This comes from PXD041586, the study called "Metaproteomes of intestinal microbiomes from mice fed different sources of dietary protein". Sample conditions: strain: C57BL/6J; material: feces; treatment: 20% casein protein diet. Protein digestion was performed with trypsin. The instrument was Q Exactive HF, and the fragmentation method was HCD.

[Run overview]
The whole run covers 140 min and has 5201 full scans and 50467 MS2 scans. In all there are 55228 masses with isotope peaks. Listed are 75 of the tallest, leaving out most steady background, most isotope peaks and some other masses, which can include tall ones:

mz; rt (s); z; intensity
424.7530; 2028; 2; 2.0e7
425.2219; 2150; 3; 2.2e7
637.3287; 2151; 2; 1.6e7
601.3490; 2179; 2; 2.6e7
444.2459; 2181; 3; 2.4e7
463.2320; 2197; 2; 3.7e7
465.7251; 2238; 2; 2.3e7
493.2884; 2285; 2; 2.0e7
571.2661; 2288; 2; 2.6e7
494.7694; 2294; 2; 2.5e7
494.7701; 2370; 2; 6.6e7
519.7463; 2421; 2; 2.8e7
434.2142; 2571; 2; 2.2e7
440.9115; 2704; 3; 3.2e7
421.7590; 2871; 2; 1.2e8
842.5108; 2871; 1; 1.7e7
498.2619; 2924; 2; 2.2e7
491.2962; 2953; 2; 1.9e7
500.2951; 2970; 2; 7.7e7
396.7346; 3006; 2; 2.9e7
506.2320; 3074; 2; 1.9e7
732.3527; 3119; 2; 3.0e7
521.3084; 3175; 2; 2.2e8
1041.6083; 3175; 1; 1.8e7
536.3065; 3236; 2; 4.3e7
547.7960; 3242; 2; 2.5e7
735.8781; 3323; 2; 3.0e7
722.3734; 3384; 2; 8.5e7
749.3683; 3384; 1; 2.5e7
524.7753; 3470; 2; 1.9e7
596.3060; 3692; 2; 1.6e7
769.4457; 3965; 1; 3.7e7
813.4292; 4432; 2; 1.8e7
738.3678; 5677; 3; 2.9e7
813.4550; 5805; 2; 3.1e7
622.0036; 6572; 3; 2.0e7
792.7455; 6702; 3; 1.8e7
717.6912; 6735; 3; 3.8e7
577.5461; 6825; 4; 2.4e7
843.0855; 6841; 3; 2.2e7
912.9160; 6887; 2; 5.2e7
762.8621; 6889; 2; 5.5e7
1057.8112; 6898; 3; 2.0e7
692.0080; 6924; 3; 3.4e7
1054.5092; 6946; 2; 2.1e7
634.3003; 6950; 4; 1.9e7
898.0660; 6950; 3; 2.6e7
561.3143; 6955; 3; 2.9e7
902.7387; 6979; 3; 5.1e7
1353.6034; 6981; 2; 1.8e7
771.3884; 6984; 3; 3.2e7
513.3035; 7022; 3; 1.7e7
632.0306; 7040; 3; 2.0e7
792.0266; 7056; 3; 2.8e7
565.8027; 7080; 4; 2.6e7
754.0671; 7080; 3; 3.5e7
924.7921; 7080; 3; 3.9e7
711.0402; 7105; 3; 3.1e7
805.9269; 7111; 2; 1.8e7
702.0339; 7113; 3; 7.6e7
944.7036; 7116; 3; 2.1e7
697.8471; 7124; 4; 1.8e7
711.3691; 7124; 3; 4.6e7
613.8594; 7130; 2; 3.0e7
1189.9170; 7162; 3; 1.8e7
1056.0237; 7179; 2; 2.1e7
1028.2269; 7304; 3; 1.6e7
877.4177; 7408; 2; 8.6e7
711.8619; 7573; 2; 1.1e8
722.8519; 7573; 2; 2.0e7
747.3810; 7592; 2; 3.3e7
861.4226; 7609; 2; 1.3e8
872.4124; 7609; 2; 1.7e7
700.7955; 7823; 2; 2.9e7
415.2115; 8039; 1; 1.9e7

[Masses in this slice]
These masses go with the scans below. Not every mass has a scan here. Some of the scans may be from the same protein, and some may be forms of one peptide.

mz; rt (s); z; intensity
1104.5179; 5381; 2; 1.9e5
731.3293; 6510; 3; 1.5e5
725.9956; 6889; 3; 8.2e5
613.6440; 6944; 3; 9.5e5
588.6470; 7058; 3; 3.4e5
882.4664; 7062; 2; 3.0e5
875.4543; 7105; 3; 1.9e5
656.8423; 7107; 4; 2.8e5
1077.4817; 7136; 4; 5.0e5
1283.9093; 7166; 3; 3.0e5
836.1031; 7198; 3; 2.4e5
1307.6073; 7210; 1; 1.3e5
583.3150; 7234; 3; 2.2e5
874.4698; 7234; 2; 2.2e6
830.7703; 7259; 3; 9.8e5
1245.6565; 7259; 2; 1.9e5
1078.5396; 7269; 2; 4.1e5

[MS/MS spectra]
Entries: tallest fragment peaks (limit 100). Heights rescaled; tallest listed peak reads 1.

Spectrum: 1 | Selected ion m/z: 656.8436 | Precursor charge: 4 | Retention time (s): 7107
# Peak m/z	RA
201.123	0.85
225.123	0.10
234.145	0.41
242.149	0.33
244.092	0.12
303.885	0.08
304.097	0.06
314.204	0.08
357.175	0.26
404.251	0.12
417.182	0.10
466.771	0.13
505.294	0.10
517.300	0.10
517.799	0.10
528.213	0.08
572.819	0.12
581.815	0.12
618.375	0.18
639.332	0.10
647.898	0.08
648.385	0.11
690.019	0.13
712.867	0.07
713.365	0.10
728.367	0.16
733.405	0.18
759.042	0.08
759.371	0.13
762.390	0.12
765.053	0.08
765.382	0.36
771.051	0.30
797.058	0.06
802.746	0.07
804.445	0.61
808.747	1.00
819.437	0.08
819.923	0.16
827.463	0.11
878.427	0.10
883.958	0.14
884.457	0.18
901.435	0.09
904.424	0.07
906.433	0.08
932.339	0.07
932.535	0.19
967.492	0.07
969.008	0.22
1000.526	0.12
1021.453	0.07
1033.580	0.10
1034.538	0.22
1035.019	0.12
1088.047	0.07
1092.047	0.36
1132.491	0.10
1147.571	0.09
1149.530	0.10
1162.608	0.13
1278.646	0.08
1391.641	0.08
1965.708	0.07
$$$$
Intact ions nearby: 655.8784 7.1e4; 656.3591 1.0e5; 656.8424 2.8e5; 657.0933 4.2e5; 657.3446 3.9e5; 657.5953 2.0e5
Peptide: SILQDMGIKDVFDETKADLTGISK
P(correct): 0.99
Protein: Serpin B12 (Serpinb12, Q9D7P9, Mus musculus)
Peak annotations: 808.747 (y22+++), 201.123 (b2), 804.445 (y8), 234.145 (y2), 1092.047 (y20++), 242.149 (internal-LQ), 771.051 (y21+++), 357.175 (internal-LQD), 969.008 (y18++), 1034.538 (y19++), 932.535 (y9), 884.457 (y16++ M+1), 733.405 (y7), 618.375 (y6), 728.367 (y20+++), 819.923 (y15++), 883.958 (y16++), 690.019 (y19+++), 466.771 (y9++), 244.092 (internal-QD), 572.819 (y11-H2O++), 581.815 (y11++), 404.251 (y4), 762.390 (y14++), 1033.580 (y10), 517.799 (y10++ M+1), 417.182 (internal-DMGI), 639.332 (y12++), 517.300 (y10++), 505.294 (y5), 713.365 (y13++ M+1), 1147.571 (y21-NH3++), 314.204 (b3), 712.867 (y13++), 304.097 (internal-DMG)

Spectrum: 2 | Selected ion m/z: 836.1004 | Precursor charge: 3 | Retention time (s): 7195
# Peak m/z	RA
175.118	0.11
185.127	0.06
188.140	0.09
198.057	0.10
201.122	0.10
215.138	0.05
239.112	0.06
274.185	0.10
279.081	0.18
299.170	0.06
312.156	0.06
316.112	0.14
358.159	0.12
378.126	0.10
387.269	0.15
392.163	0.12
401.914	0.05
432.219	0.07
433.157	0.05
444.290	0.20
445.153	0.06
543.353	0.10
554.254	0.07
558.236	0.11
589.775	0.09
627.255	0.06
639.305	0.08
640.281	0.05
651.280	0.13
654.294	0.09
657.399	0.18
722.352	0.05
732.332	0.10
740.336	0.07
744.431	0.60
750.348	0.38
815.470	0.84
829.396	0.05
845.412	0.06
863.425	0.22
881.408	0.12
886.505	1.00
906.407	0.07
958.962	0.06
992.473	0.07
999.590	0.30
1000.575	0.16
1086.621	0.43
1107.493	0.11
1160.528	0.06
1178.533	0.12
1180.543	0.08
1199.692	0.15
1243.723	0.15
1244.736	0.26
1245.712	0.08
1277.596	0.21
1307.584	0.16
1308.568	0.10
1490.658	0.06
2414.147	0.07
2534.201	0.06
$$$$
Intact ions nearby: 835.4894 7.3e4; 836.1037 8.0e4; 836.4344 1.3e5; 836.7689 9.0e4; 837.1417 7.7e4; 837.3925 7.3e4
Peptide: M[Oxidation]MISTAVIEDAELSLAASNVGLVR
P(correct): 0.90
Alternative assignments: MM[Oxidation]ISTAVIEDAELSLAASNVGLVR (0.05)
Too few site-determining ions to place the modification firmly.
Protein: Protein TENP (TENP, O42273, Gallus gallus)
Peak annotations (top candidate): 886.505 (y9), 815.470 (y8), 744.431 (y7), 1086.621 (y11), 750.348 (b7), 999.590 (y10), 863.425 (b8), 444.290 (y4), 657.399 (y6), 279.081 (b2), 1307.584 (b12), 387.269 (y3), 1199.692 (y12), 316.112 (internal-EDA), 651.280 (b6), 1178.533 (b11), 392.163 (b3), 358.159 (internal-IED), 1107.493 (b10), 175.118 (y1), 543.353 (y5), 732.332 (b7-H2O), 201.122 (internal-IS), 274.185 (y2), 992.473 (b9), 185.127 (internal-LA), 845.412 (b8-H2O), 1160.528 (b11-H2O), 445.153 (internal-EDAE), 722.352 (a7)

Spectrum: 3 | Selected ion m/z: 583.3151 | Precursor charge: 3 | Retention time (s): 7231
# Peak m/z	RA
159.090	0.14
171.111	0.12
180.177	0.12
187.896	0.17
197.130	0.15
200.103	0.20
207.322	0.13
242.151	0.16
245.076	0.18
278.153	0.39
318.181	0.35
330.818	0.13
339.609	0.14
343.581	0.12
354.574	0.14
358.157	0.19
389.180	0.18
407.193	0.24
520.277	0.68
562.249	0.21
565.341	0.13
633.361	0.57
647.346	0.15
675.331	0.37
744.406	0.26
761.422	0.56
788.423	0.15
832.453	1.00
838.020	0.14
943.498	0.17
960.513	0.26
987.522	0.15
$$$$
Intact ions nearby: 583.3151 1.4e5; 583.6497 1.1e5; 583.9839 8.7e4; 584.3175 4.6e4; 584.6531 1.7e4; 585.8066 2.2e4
Peptide: IGFIDELQAQILEMK
P(correct): 0.99
Protein: Serpin B12 (Serpinb12, Q9D7P9, Mus musculus)
Peak annotations: 832.453 (y7), 520.277 (y4), 633.361 (y5), 761.422 (y6), 278.153 (y2), 675.331 (b6), 318.181 (b3), 960.513 (y8), 744.406 (y6-NH3), 407.193 (y3), 200.103 (internal-QA), 358.157 (internal-IDE), 245.076 (internal-DE), 389.180 (y3-H2O), 943.498 (y8-NH3), 242.151 (internal-LQ), 788.423 (b7), 987.522 (b9), 171.111 (b2)

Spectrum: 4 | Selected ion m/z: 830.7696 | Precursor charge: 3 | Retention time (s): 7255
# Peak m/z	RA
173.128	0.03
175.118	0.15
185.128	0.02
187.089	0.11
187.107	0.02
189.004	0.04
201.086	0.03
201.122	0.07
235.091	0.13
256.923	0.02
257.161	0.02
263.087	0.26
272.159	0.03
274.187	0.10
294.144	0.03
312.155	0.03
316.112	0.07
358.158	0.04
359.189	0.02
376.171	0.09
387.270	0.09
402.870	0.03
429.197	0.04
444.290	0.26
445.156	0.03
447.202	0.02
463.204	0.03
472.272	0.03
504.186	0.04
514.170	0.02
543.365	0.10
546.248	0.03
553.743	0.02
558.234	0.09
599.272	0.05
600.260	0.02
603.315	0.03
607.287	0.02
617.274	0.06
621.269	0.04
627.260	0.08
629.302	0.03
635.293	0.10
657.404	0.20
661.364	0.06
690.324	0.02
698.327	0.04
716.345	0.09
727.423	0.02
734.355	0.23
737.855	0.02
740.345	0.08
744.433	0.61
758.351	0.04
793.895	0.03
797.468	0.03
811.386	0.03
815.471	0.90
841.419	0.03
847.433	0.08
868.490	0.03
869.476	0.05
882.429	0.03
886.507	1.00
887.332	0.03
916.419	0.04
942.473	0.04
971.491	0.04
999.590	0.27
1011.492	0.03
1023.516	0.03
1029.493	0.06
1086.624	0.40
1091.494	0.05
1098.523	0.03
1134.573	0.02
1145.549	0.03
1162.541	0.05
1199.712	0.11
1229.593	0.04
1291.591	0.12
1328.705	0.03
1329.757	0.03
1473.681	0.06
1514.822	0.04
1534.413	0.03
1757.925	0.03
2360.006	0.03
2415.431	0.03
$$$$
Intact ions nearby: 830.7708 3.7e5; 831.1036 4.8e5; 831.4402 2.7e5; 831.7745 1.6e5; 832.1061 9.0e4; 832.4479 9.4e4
Compared with scan 2, this peptide measures about 15.99 Da lighter. The peaks in common include that scan's y5, y6, y7, y8, y9, y10, y11 and y12. Moved by the same mass: scan 2's b2 to 263.087, b3 to 376.171, b6 to 635.293, b7 to 734.355, b8 to 847.433.
Peptide: MMISTAVIEDAELSLAASNVGLVR
P(correct): 0.99
Protein: Protein TENP (TENP, O42273, Gallus gallus)
Peak annotations: 886.507 (y9), 815.471 (y8), 744.433 (y7), 1086.624 (y11), 999.590 (y10), 263.087 (b2), 444.290 (y4), 734.355 (b7), 657.404 (y6), 175.118 (y1), 235.091 (a2), 1291.591 (b12), 1199.712 (y12), 543.365 (y5), 635.293 (b6), 274.187 (y2), 376.171 (b3), 387.270 (y3), 716.345 (b7-H2O), 847.433 (b8), 316.112 (internal-EDA), 201.122 (internal-IS), 1473.681 (b14-H2O), 617.274 (b6-H2O), 869.476 (y9-NH3), 1091.494 (b10), 1162.541 (b11), 358.158 (b3-H2O), 1514.822 (y15), 429.197 (internal-IEDA), 463.204 (b4), 445.156 (internal-EDAE), 201.086 (internal-AE), 797.468 (y8-H2O), 868.490 (y9-H2O), 546.248 (b5-H2O), 173.128 (internal-IS-CO), 272.159 (internal-TAV), 359.189 (internal-STAV), 185.128 (internal-LA), 257.161 (y2-NH3)

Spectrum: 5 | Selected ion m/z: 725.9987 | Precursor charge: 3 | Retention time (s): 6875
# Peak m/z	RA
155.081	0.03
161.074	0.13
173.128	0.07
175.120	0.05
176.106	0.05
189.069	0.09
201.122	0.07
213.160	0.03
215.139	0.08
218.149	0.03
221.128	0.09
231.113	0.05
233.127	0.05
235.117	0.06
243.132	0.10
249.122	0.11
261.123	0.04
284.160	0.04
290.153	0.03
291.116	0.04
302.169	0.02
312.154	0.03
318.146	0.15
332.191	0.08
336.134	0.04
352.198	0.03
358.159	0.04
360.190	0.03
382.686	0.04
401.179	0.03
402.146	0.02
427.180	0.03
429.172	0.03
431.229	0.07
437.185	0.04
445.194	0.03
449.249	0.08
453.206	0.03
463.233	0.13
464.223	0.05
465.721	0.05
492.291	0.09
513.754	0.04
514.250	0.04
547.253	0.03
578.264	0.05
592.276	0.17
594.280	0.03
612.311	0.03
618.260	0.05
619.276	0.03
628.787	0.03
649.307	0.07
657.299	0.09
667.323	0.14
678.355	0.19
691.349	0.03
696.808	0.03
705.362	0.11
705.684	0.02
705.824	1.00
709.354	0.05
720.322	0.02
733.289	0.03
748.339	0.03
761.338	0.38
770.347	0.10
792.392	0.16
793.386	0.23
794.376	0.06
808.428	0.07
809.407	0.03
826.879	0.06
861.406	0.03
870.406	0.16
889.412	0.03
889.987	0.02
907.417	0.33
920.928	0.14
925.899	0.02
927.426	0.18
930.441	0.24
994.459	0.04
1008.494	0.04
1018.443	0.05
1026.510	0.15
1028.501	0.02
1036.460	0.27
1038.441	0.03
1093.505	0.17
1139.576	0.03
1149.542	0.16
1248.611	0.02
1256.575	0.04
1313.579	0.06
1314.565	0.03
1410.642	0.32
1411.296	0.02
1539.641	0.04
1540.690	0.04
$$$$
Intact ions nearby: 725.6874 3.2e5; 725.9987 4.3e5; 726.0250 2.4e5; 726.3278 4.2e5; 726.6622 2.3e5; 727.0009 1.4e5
Peptide: GMFTSIEPGYYHDGEFGIR
P(correct): 0.99
Protein: Xaa-Pro aminopeptidase 2 (Xpnpep2, B1AVD1, Mus musculus)
Peak annotations: 705.824 (y12++), 761.338 (y13-H2O++), 1410.642 (y12), 930.441 (y8), 793.386 (y7), 678.355 (y6), 1093.505 (y9), 870.406 (y15++), 318.146 (internal-PGY), 920.928 (y16++), 161.074 (a2), 249.122 (internal-FT), 770.347 (y13++), 243.132 (internal-IE), 657.299 (y11++), 189.069 (b2), 492.291 (y4), 221.128 (internal-FT-CO), 215.139 (internal-IE-CO), 173.128 (internal-SI-CO), 201.122 (internal-SI), 1313.579 (y11), 826.879 (y14++), 465.721 (y8++), 175.120 (y1), 231.113 (internal-FT-H2O), 336.134 (b3), 1256.575 (y10), 994.459 (y17++), 437.185 (b4), 733.289 (internal-PGYYHD), 628.787 (y10++), 155.081 (internal-PG), 748.339 (b7-H2O), 547.253 (y9++), 861.406 (y15-H2O++), 720.322 (precursor-NH3+++), 302.169 (y5-H2O++)

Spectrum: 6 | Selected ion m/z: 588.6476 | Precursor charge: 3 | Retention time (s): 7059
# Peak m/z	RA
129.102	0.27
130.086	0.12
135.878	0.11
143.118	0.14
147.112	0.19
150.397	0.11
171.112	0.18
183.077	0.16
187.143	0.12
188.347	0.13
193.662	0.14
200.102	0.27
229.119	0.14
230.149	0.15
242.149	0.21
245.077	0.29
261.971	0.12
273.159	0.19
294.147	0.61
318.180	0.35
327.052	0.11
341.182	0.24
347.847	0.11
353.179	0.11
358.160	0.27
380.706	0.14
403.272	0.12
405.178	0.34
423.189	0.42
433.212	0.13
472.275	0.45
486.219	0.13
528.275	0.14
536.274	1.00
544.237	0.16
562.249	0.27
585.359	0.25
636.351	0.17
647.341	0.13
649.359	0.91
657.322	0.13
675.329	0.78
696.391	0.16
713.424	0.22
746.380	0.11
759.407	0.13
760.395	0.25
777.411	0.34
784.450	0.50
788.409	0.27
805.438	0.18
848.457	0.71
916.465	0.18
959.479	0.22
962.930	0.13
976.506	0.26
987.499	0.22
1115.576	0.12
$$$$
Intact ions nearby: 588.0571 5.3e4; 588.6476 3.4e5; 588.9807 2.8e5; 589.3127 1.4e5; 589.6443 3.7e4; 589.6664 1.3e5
Against scan 3, the neutral mass is about 16.00 Da heavier. Recurring here: that scan's b2, b3, b6 and b7. Moved by the same mass: that scan's y2 to 294.147, y3 to 423.189, y4 to 536.274, y5 to 649.359, y6 to 777.411.
Peptide: IGFIDELQAQILEM[Oxidation]K
P(correct): 0.99
Protein: Serpin B12 (Serpinb12, Q9D7P9, Mus musculus)
Peak annotations: 536.274 (y4), 649.359 (y5), 675.329 (b6), 848.457 (y7), 294.147 (y2), 784.450 (y7-CH4SO), 472.275 (y4-CH4SO), 423.189 (y3), 318.180 (b3), 405.178 (y3-H2O), 777.411 (y6), 245.077 (internal-DE), 788.409 (b7), 200.102 (internal-QA), 129.102 (y1-H2O), 358.160 (internal-IDE), 976.506 (y8), 585.359 (y5-CH4SO), 760.395 (y6-NH3), 987.499 (b9), 959.479 (y8-NH3), 242.149 (internal-LQ), 147.112 (y1), 916.465 (b8), 171.112 (b2), 230.149 (y2-CH4SO), 528.275 (b5-H2O), 229.119 (internal-ID), 143.118 (a2), 380.706 (y6-NH3++), 657.322 (b6-H2O), 647.341 (a6), 759.407 (y6-H2O), 486.219 (internal-DELQ), 130.086 (y1-NH3), 1115.576 (b10)

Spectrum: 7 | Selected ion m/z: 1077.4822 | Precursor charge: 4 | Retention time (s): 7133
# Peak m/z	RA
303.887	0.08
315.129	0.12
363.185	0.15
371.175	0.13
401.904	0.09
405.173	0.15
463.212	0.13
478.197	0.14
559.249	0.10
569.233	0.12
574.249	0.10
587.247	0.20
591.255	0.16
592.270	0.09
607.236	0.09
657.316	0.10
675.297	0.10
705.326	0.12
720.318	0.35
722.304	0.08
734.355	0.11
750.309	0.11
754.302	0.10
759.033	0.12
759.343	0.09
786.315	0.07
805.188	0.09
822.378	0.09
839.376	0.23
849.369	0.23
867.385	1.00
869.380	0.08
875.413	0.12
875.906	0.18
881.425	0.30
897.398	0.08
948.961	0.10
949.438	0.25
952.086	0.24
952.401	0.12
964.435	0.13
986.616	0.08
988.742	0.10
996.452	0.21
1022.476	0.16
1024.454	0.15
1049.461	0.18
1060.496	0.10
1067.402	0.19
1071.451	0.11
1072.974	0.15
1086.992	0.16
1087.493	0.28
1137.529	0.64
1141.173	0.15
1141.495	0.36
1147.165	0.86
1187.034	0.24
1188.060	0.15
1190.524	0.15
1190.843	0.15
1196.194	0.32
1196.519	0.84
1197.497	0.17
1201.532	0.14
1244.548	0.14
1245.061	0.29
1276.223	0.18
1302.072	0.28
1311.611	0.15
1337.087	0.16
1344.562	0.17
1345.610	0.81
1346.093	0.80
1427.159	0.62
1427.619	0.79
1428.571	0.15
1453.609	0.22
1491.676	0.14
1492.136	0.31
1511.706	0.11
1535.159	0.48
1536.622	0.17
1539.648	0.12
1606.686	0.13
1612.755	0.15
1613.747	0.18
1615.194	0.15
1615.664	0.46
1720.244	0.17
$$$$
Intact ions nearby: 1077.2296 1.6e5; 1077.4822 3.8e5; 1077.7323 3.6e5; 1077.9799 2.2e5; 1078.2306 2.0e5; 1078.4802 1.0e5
Peptide: LYGEQEFPIC[Carbamidomethyl]SEYSDDVTEFFHTTVESVDFQKDSEK as its M+1 isotope
P(correct): 0.99
Protein: Serpin B12 (Serpinb12, Q9D7P9, Mus musculus)
Peak annotations: 867.385 (b7), 1147.165 (y29+++), 1196.519 (y30+++ M+1), 1345.610 (y23++), 1137.529 (y19++), 1427.159 (y24++), 1535.159 (y26++), 720.318 (b6), 1196.194 (y30+++), 881.425 (y7), 1245.061 (y21++ M+1), 1087.493 (y18++ M+1), 1302.072 (y22++), 1187.034 (y20++), 849.369 (b7-H2O), 1453.609 (b12), 996.452 (y8), 587.247 (internal-PIC[Carbamidomethyl]SE), 1613.747 (y14 M+1), 1720.244 (y29++), 1022.476 (y17++), 1086.992 (y18++), 1337.087 (y23-NH3++), 363.185 (y3), 405.173 (internal-QEF), 1072.974 (precursor-NH3++++), 1612.755 (y14), 1615.194 (y27++), 1311.611 (y11), 1244.548 (y21++), 1491.676 (y25++), 1606.686 (y27-NH3++), 964.435 (b8), 463.212 (b4), 315.129 (internal-GEQ), 875.413 (y15++), 1511.706 (y13), 734.355 (y6), 750.309 (internal-PIC[Carbamidomethyl]SEY), 948.961 (y16++), 1060.496 (b9-NH3), 574.249 (b5-NH3), 897.398 (y23+++)

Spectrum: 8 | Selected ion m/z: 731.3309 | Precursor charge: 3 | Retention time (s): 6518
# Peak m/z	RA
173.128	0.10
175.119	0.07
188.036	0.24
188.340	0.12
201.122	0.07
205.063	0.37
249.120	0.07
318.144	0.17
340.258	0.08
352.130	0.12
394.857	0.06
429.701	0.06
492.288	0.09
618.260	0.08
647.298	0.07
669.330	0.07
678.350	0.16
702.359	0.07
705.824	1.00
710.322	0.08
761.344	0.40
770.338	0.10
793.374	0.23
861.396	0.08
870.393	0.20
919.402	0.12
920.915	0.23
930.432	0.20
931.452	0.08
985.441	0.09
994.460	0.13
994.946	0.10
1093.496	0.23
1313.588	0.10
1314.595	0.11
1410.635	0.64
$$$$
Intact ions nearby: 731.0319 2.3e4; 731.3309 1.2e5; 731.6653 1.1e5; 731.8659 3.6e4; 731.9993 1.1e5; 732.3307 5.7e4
Compared with scan 5, this peptide measures about 16.00 Da heavier. The peaks in common include that scan's y9, y11, y12, y12++, y13++, y15++, y16++ and y17++. Shifted by that mass: scan 5's b2 to 205.063, b3 to 352.130.
Peptide: GM[Oxidation]FTSIEPGYYHDGEFGIR
P(correct): 0.99
Protein: Xaa-Pro aminopeptidase 2 (Xpnpep2, B1AVD1, Mus musculus)
Peak annotations: 705.824 (y12++), 1410.635 (y12), 761.344 (y13-H2O++), 205.063 (b2), 1093.496 (y9), 793.374 (y7), 920.915 (y16++), 930.432 (y8), 870.393 (y15++), 318.144 (internal-PGY), 678.350 (y6), 994.460 (y17++), 352.130 (b3), 1314.595 (y11 M+1), 770.338 (y13++), 173.128 (internal-SI-CO), 1313.588 (y11), 985.441 (y17-H2O++), 492.288 (y4), 861.396 (y15-H2O++), 618.260 (internal-PGYYH), 249.120 (internal-FT), 201.122 (internal-SI), 175.119 (y1)

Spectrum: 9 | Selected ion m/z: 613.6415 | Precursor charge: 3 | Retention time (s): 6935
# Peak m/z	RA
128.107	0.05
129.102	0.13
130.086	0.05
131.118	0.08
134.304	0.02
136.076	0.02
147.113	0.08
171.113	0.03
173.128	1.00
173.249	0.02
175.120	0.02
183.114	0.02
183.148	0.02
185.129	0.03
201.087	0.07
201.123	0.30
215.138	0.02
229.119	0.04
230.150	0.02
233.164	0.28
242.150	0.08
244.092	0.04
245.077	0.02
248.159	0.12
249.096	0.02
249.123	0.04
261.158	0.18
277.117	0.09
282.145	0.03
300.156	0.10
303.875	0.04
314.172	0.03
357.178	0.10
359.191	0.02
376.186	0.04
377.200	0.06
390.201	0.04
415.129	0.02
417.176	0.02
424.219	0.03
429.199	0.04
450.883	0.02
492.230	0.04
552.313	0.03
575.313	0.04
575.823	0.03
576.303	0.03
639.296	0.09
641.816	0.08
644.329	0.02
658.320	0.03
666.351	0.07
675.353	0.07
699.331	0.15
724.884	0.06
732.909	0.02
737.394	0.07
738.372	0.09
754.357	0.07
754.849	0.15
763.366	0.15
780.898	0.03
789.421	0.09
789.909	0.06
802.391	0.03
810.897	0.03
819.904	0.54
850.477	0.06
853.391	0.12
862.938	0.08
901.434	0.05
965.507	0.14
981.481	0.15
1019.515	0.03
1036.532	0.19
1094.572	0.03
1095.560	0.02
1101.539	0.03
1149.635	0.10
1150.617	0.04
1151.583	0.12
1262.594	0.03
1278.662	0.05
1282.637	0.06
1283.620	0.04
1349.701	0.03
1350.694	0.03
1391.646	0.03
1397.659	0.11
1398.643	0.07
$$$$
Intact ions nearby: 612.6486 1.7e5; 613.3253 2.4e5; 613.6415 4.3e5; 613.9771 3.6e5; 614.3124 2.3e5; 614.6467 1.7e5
Compared with scan 1, the neutral mass is about 785.44 Da lighter. Shared peaks include scan 1's b2. Moved by the same mass, divided by the ion's charge: that scan's y19++ to 641.816 (y11++ here), y20++ to 699.331 (y12++ here).
Peptide: SILQDMGIKDVFDETK
P(correct): 0.90
Protein: Serpin B12 (Serpinb12, Q9D7P9, Mus musculus)
Peak annotations: 173.128 (a2), 819.904 (y14++), 201.123 (b2), 763.366 (y13++), 754.849 (y13-NH3++), 981.481 (y8), 699.331 (y12++), 129.102 (y1-H2O), 248.159 (y2), 1151.583 (y10), 853.391 (y7), 1397.659 (y12), 357.178 (internal-LQD), 639.296 (y5), 738.372 (y6), 147.113 (y1), 242.150 (internal-LQ), 641.816 (y11++), 754.357 (y13-H2O++), 377.200 (y3), 1282.637 (y11), 130.086 (y1-NH3), 492.230 (y4), 244.092 (internal-QD), 171.113 (internal-GI), 1094.572 (y9), 576.303 (y10++), 810.897 (y14-H2O++), 1101.539 (b10), 245.077 (internal-DE), 359.191 (y3-H2O), 230.150 (y2-H2O), 417.176 (internal-DMGI), 183.114 (b2-H2O)

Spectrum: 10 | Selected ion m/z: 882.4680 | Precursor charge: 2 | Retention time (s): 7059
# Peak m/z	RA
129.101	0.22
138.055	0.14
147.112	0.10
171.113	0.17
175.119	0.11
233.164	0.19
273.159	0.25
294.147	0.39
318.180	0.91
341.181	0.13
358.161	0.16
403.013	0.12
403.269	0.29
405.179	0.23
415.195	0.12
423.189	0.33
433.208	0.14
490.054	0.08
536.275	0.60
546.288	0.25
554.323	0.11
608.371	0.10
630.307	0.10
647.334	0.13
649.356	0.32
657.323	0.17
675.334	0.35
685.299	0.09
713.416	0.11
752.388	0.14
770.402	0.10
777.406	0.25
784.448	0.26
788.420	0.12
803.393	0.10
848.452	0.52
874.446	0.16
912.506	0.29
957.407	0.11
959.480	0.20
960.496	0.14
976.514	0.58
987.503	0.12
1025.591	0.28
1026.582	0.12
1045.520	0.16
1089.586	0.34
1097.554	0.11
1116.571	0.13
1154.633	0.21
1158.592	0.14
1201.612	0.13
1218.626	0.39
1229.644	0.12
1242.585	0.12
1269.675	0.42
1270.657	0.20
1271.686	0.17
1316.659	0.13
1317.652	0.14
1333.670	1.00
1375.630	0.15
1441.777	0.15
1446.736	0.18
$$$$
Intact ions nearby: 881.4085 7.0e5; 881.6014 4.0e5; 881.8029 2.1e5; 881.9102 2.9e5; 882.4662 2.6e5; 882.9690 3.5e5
The same neutral mass as scan 6, at another charge and at about the same time. The peaks in common include scan 6's y1, y2, y3, y4, y5, y6, y7 and y8.
Peptide: IGFIDELQAQILEM[Oxidation]K
P(correct): 0.99
Protein: Serpin B12 (Serpinb12, Q9D7P9, Mus musculus)
Peak annotations: 1333.670 (y11), 318.180 (b3), 536.275 (y4), 976.514 (y8), 848.452 (y7), 294.147 (y2), 1218.626 (y10), 675.334 (b6), 1089.586 (y9), 423.189 (y3), 649.356 (y5), 912.506 (y8-CH4SO), 1025.591 (y9-CH4SO), 784.448 (y7-CH4SO), 777.406 (y6), 546.288 (b5), 405.179 (y3-H2O), 129.101 (y1-H2O), 1154.633 (y10-CH4SO), 959.480 (y8-NH3), 1446.736 (y12), 171.113 (b2), 657.323 (b6-H2O), 358.161 (internal-IDE), 1317.652 (y11-NH3 M+1), 433.208 (internal-GFID), 1201.612 (y10-NH3), 647.334 (a6), 1316.659 (y11-NH3), 788.420 (b7), 987.503 (b9), 1097.554 (b10-H2O), 713.416 (y6-CH4SO), 770.402 (b7-H2O), 147.112 (y1)

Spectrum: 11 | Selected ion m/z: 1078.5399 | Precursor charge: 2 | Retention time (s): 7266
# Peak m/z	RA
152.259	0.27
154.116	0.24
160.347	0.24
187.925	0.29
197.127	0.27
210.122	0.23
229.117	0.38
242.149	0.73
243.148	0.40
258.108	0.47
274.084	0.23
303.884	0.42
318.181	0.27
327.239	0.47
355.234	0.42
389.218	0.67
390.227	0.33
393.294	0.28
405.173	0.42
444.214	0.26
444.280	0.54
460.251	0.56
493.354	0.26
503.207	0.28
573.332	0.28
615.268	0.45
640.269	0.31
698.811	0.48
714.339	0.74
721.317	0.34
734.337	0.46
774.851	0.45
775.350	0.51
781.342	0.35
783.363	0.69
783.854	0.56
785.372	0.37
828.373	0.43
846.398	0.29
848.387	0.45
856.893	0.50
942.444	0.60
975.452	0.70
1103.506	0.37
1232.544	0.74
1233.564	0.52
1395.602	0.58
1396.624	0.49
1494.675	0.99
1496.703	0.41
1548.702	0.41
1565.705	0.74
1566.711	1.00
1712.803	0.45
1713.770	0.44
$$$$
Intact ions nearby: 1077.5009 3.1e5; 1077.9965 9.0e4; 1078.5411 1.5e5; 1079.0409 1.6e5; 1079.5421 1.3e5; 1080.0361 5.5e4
Peptide: NKDQEVNFQEYVAFLGALA
P(correct): 0.99
Protein: Protein S100-A6 (S100a6, P14069, Mus musculus)
Peak annotations: 1566.711 (b13 M+1), 1494.675 (b12), 714.339 (b6), 1232.544 (b10), 1565.705 (b13), 242.149 (internal-LGA), 975.452 (b8), 783.363 (b13++), 389.218 (internal-AFLG), 1395.602 (b11), 444.280 (y5), 775.350 (b13-NH3++ M+1), 856.893 (b14++), 848.387 (b14-NH3++), 1712.803 (b14), 774.851 (b13-NH3++), 615.268 (b5), 828.373 (b7), 355.234 (internal-LGAL), 405.173 (internal-FQE), 1548.702 (b13-NH3), 243.148 (b2), 1103.506 (b9), 318.181 (internal-VAF)

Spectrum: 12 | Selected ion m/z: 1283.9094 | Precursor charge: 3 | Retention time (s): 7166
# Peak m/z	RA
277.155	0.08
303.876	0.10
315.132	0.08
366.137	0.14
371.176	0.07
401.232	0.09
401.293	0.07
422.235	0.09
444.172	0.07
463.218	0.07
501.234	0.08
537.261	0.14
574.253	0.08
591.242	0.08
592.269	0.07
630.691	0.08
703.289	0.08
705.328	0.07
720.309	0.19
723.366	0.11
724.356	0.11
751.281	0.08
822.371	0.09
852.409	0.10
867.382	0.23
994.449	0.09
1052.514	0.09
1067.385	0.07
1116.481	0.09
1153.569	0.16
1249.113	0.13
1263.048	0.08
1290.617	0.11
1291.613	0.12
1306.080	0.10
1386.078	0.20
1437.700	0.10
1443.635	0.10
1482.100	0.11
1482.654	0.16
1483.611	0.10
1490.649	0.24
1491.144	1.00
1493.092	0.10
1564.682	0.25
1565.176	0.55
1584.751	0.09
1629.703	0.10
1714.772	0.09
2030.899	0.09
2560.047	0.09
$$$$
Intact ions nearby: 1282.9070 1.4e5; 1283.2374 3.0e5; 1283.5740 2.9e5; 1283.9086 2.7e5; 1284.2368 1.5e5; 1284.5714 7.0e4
Peptide: LYGEQEFPIC[Carbamidomethyl]SEYSDDVTEFFHTTVESVDFQK as its M+3 isotope
P(correct): 0.90
Protein: Serpin B12 (Serpinb12, Q9D7P9, Mus musculus)
Peak annotations: 1491.144 (y25++ M+1), 1490.649 (y25++), 867.382 (b7), 720.309 (b6), 1153.569 (y10), 537.261 (y4), 1291.613 (y11 M+1), 1290.617 (y11), 723.366 (y6), 852.409 (y7), 1437.700 (y12), 1052.514 (y9), 1584.751 (y13), 422.235 (y3), 277.155 (b2), 703.289 (b6-NH3), 574.253 (b5-NH3), 463.218 (b4), 444.172 (internal-GEQE)

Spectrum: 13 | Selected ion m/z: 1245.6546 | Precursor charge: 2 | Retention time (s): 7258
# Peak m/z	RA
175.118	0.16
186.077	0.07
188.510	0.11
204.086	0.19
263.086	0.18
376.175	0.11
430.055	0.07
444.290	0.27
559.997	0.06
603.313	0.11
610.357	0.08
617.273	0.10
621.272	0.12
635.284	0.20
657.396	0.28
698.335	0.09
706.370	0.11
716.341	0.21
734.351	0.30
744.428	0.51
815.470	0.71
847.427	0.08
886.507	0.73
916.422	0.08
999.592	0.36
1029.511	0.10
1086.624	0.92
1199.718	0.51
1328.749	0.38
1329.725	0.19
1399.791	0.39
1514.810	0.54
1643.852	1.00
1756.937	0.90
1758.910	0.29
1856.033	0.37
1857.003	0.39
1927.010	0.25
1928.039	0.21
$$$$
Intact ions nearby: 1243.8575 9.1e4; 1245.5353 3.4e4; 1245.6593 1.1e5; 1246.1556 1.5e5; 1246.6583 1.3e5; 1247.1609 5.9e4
The same neutral mass as scan 4, at another charge and at about the same time. Shared peaks include scan 4's y6, y7, y8, y9, y10, y11, y12 and y15.
Peptide: MMISTAVIEDAELSLAASNVGLVR
P(correct): 0.99
Protein: Protein TENP (TENP, O42273, Gallus gallus)
Peak annotations: 1643.852 (y16), 1086.624 (y11), 1756.937 (y17), 886.507 (y9), 815.470 (y8), 1514.810 (y15), 1199.718 (y12), 744.428 (y7), 1399.791 (y14), 1328.749 (y13), 1856.033 (y18), 999.592 (y10), 734.351 (b7), 657.396 (y6), 444.290 (y4), 716.341 (b7-H2O), 635.284 (b6), 263.086 (b2), 175.118 (y1), 376.175 (b3), 617.273 (b6-H2O), 847.427 (b8)

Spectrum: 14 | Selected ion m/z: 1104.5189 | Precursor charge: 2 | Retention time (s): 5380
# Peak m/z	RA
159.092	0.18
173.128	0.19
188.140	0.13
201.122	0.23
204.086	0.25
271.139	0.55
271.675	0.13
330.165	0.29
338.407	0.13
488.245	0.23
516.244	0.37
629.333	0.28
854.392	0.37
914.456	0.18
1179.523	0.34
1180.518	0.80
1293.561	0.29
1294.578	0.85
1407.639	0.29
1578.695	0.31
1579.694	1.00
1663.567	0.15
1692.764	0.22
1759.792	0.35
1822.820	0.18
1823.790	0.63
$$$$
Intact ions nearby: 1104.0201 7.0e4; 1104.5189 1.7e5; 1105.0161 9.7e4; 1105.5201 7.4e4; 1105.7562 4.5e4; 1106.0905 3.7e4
Peptide: SLEWIGDINPNN[Deamidated]GGTSYNQK
P(correct): 0.85
Alternative assignments: SLEWIGDINPN[Deamidated]NGGTSYNQK (0.05)
Too few site-determining ions to place the modification firmly.
Protein: Ig heavy chain V region AC38 205.12 (P06330, Mus musculus)
Peak annotations (top candidate): 1579.694 (y15), 1294.578 (y12), 1180.518 (y11), 854.392 (y8), 516.244 (b4), 330.165 (b3), 1407.639 (y13), 629.333 (b5), 201.122 (b2), 488.245 (a4), 1692.764 (y16), 173.128 (a2), 914.456 (b8), 159.092 (immonium W)

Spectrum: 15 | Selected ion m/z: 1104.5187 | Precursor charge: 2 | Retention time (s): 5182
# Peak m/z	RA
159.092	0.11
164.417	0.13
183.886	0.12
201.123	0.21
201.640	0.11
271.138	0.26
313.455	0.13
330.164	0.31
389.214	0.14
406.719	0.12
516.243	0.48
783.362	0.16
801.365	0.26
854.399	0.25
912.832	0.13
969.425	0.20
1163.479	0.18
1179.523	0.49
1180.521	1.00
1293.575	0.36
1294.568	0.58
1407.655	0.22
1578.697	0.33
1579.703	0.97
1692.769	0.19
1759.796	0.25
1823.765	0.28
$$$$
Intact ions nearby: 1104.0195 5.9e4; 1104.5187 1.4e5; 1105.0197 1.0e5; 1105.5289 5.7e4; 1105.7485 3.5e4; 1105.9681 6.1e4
Same precursor as scan 14, but 3 min earlier. Shared peaks include scan 14's b3, b4, y8, y11, y12, y13, y15 and y16.
Peptide: SLEWIGDINPNN[Deamidated]GGTSYNQK
P(correct): 0.98
Protein: Ig heavy chain V region AC38 205.12 (P06330, Mus musculus)
Peak annotations: 1180.521 (y11), 1579.703 (y15), 1294.568 (y12), 516.243 (b4), 330.164 (b3), 801.365 (b7), 854.399 (y8), 1407.655 (y13), 201.123 (b2), 969.425 (y9), 1692.769 (y16), 1163.479 (y11-NH3), 783.362 (b7-H2O), 389.214 (y3), 159.092 (immonium W)

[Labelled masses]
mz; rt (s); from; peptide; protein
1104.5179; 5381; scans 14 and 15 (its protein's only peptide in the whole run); SLEWIGDINPNN[Deamidated]GGTSYNQK; Ig heavy chain V region AC38 205.12 (P06330) (rests on one peptide)
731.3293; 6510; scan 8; GM[Oxidation]FTSIEPGYYHDGEFGIR; Xpnpep2
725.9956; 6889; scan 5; GMFTSIEPGYYHDGEFGIR; Xpnpep2
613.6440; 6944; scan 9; SILQDMGIKDVFDETK; Serpinb12
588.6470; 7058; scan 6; IGFIDELQAQILEM[Oxidation]K; Serpinb12
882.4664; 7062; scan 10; IGFIDELQAQILEM[Oxidation]K; Serpinb12
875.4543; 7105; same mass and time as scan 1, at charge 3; SILQDMGIKDVFDETKADLTGISK; Serpinb12
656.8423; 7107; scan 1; SILQDMGIKDVFDETKADLTGISK; Serpinb12
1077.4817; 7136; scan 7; LYGEQEFPIC[Carbamidomethyl]SEYSDDVTEFFHTTVESVDFQKDSEK as its M+1 isotope; Serpinb12
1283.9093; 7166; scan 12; LYGEQEFPIC[Carbamidomethyl]SEYSDDVTEFFHTTVESVDFQK as its M+3 isotope; Serpinb12
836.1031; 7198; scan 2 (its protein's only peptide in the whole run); M[Oxidation]MISTAVIEDAELSLAASNVGLVR (site uncertain); TENP (rests on one peptide)
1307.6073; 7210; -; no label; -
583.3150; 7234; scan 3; IGFIDELQAQILEMK; Serpinb12
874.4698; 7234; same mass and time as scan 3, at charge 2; IGFIDELQAQILEMK; Serpinb12
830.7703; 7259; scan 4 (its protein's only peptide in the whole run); MMISTAVIEDAELSLAASNVGLVR; TENP (rests on one peptide)
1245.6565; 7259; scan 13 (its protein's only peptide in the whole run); MMISTAVIEDAELSLAASNVGLVR; TENP (rests on one peptide)
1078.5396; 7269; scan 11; NKDQEVNFQEYVAFLGALA; S100a6

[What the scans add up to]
- Scans 1, 3, 6, 7, 9, 10 and 12: 5 peptides of Serpin B12 (Serpinb12, Q9D7P9, Mus musculus). These scans cover residues 136-171, 250-264 and 330-353 of its 423 residues.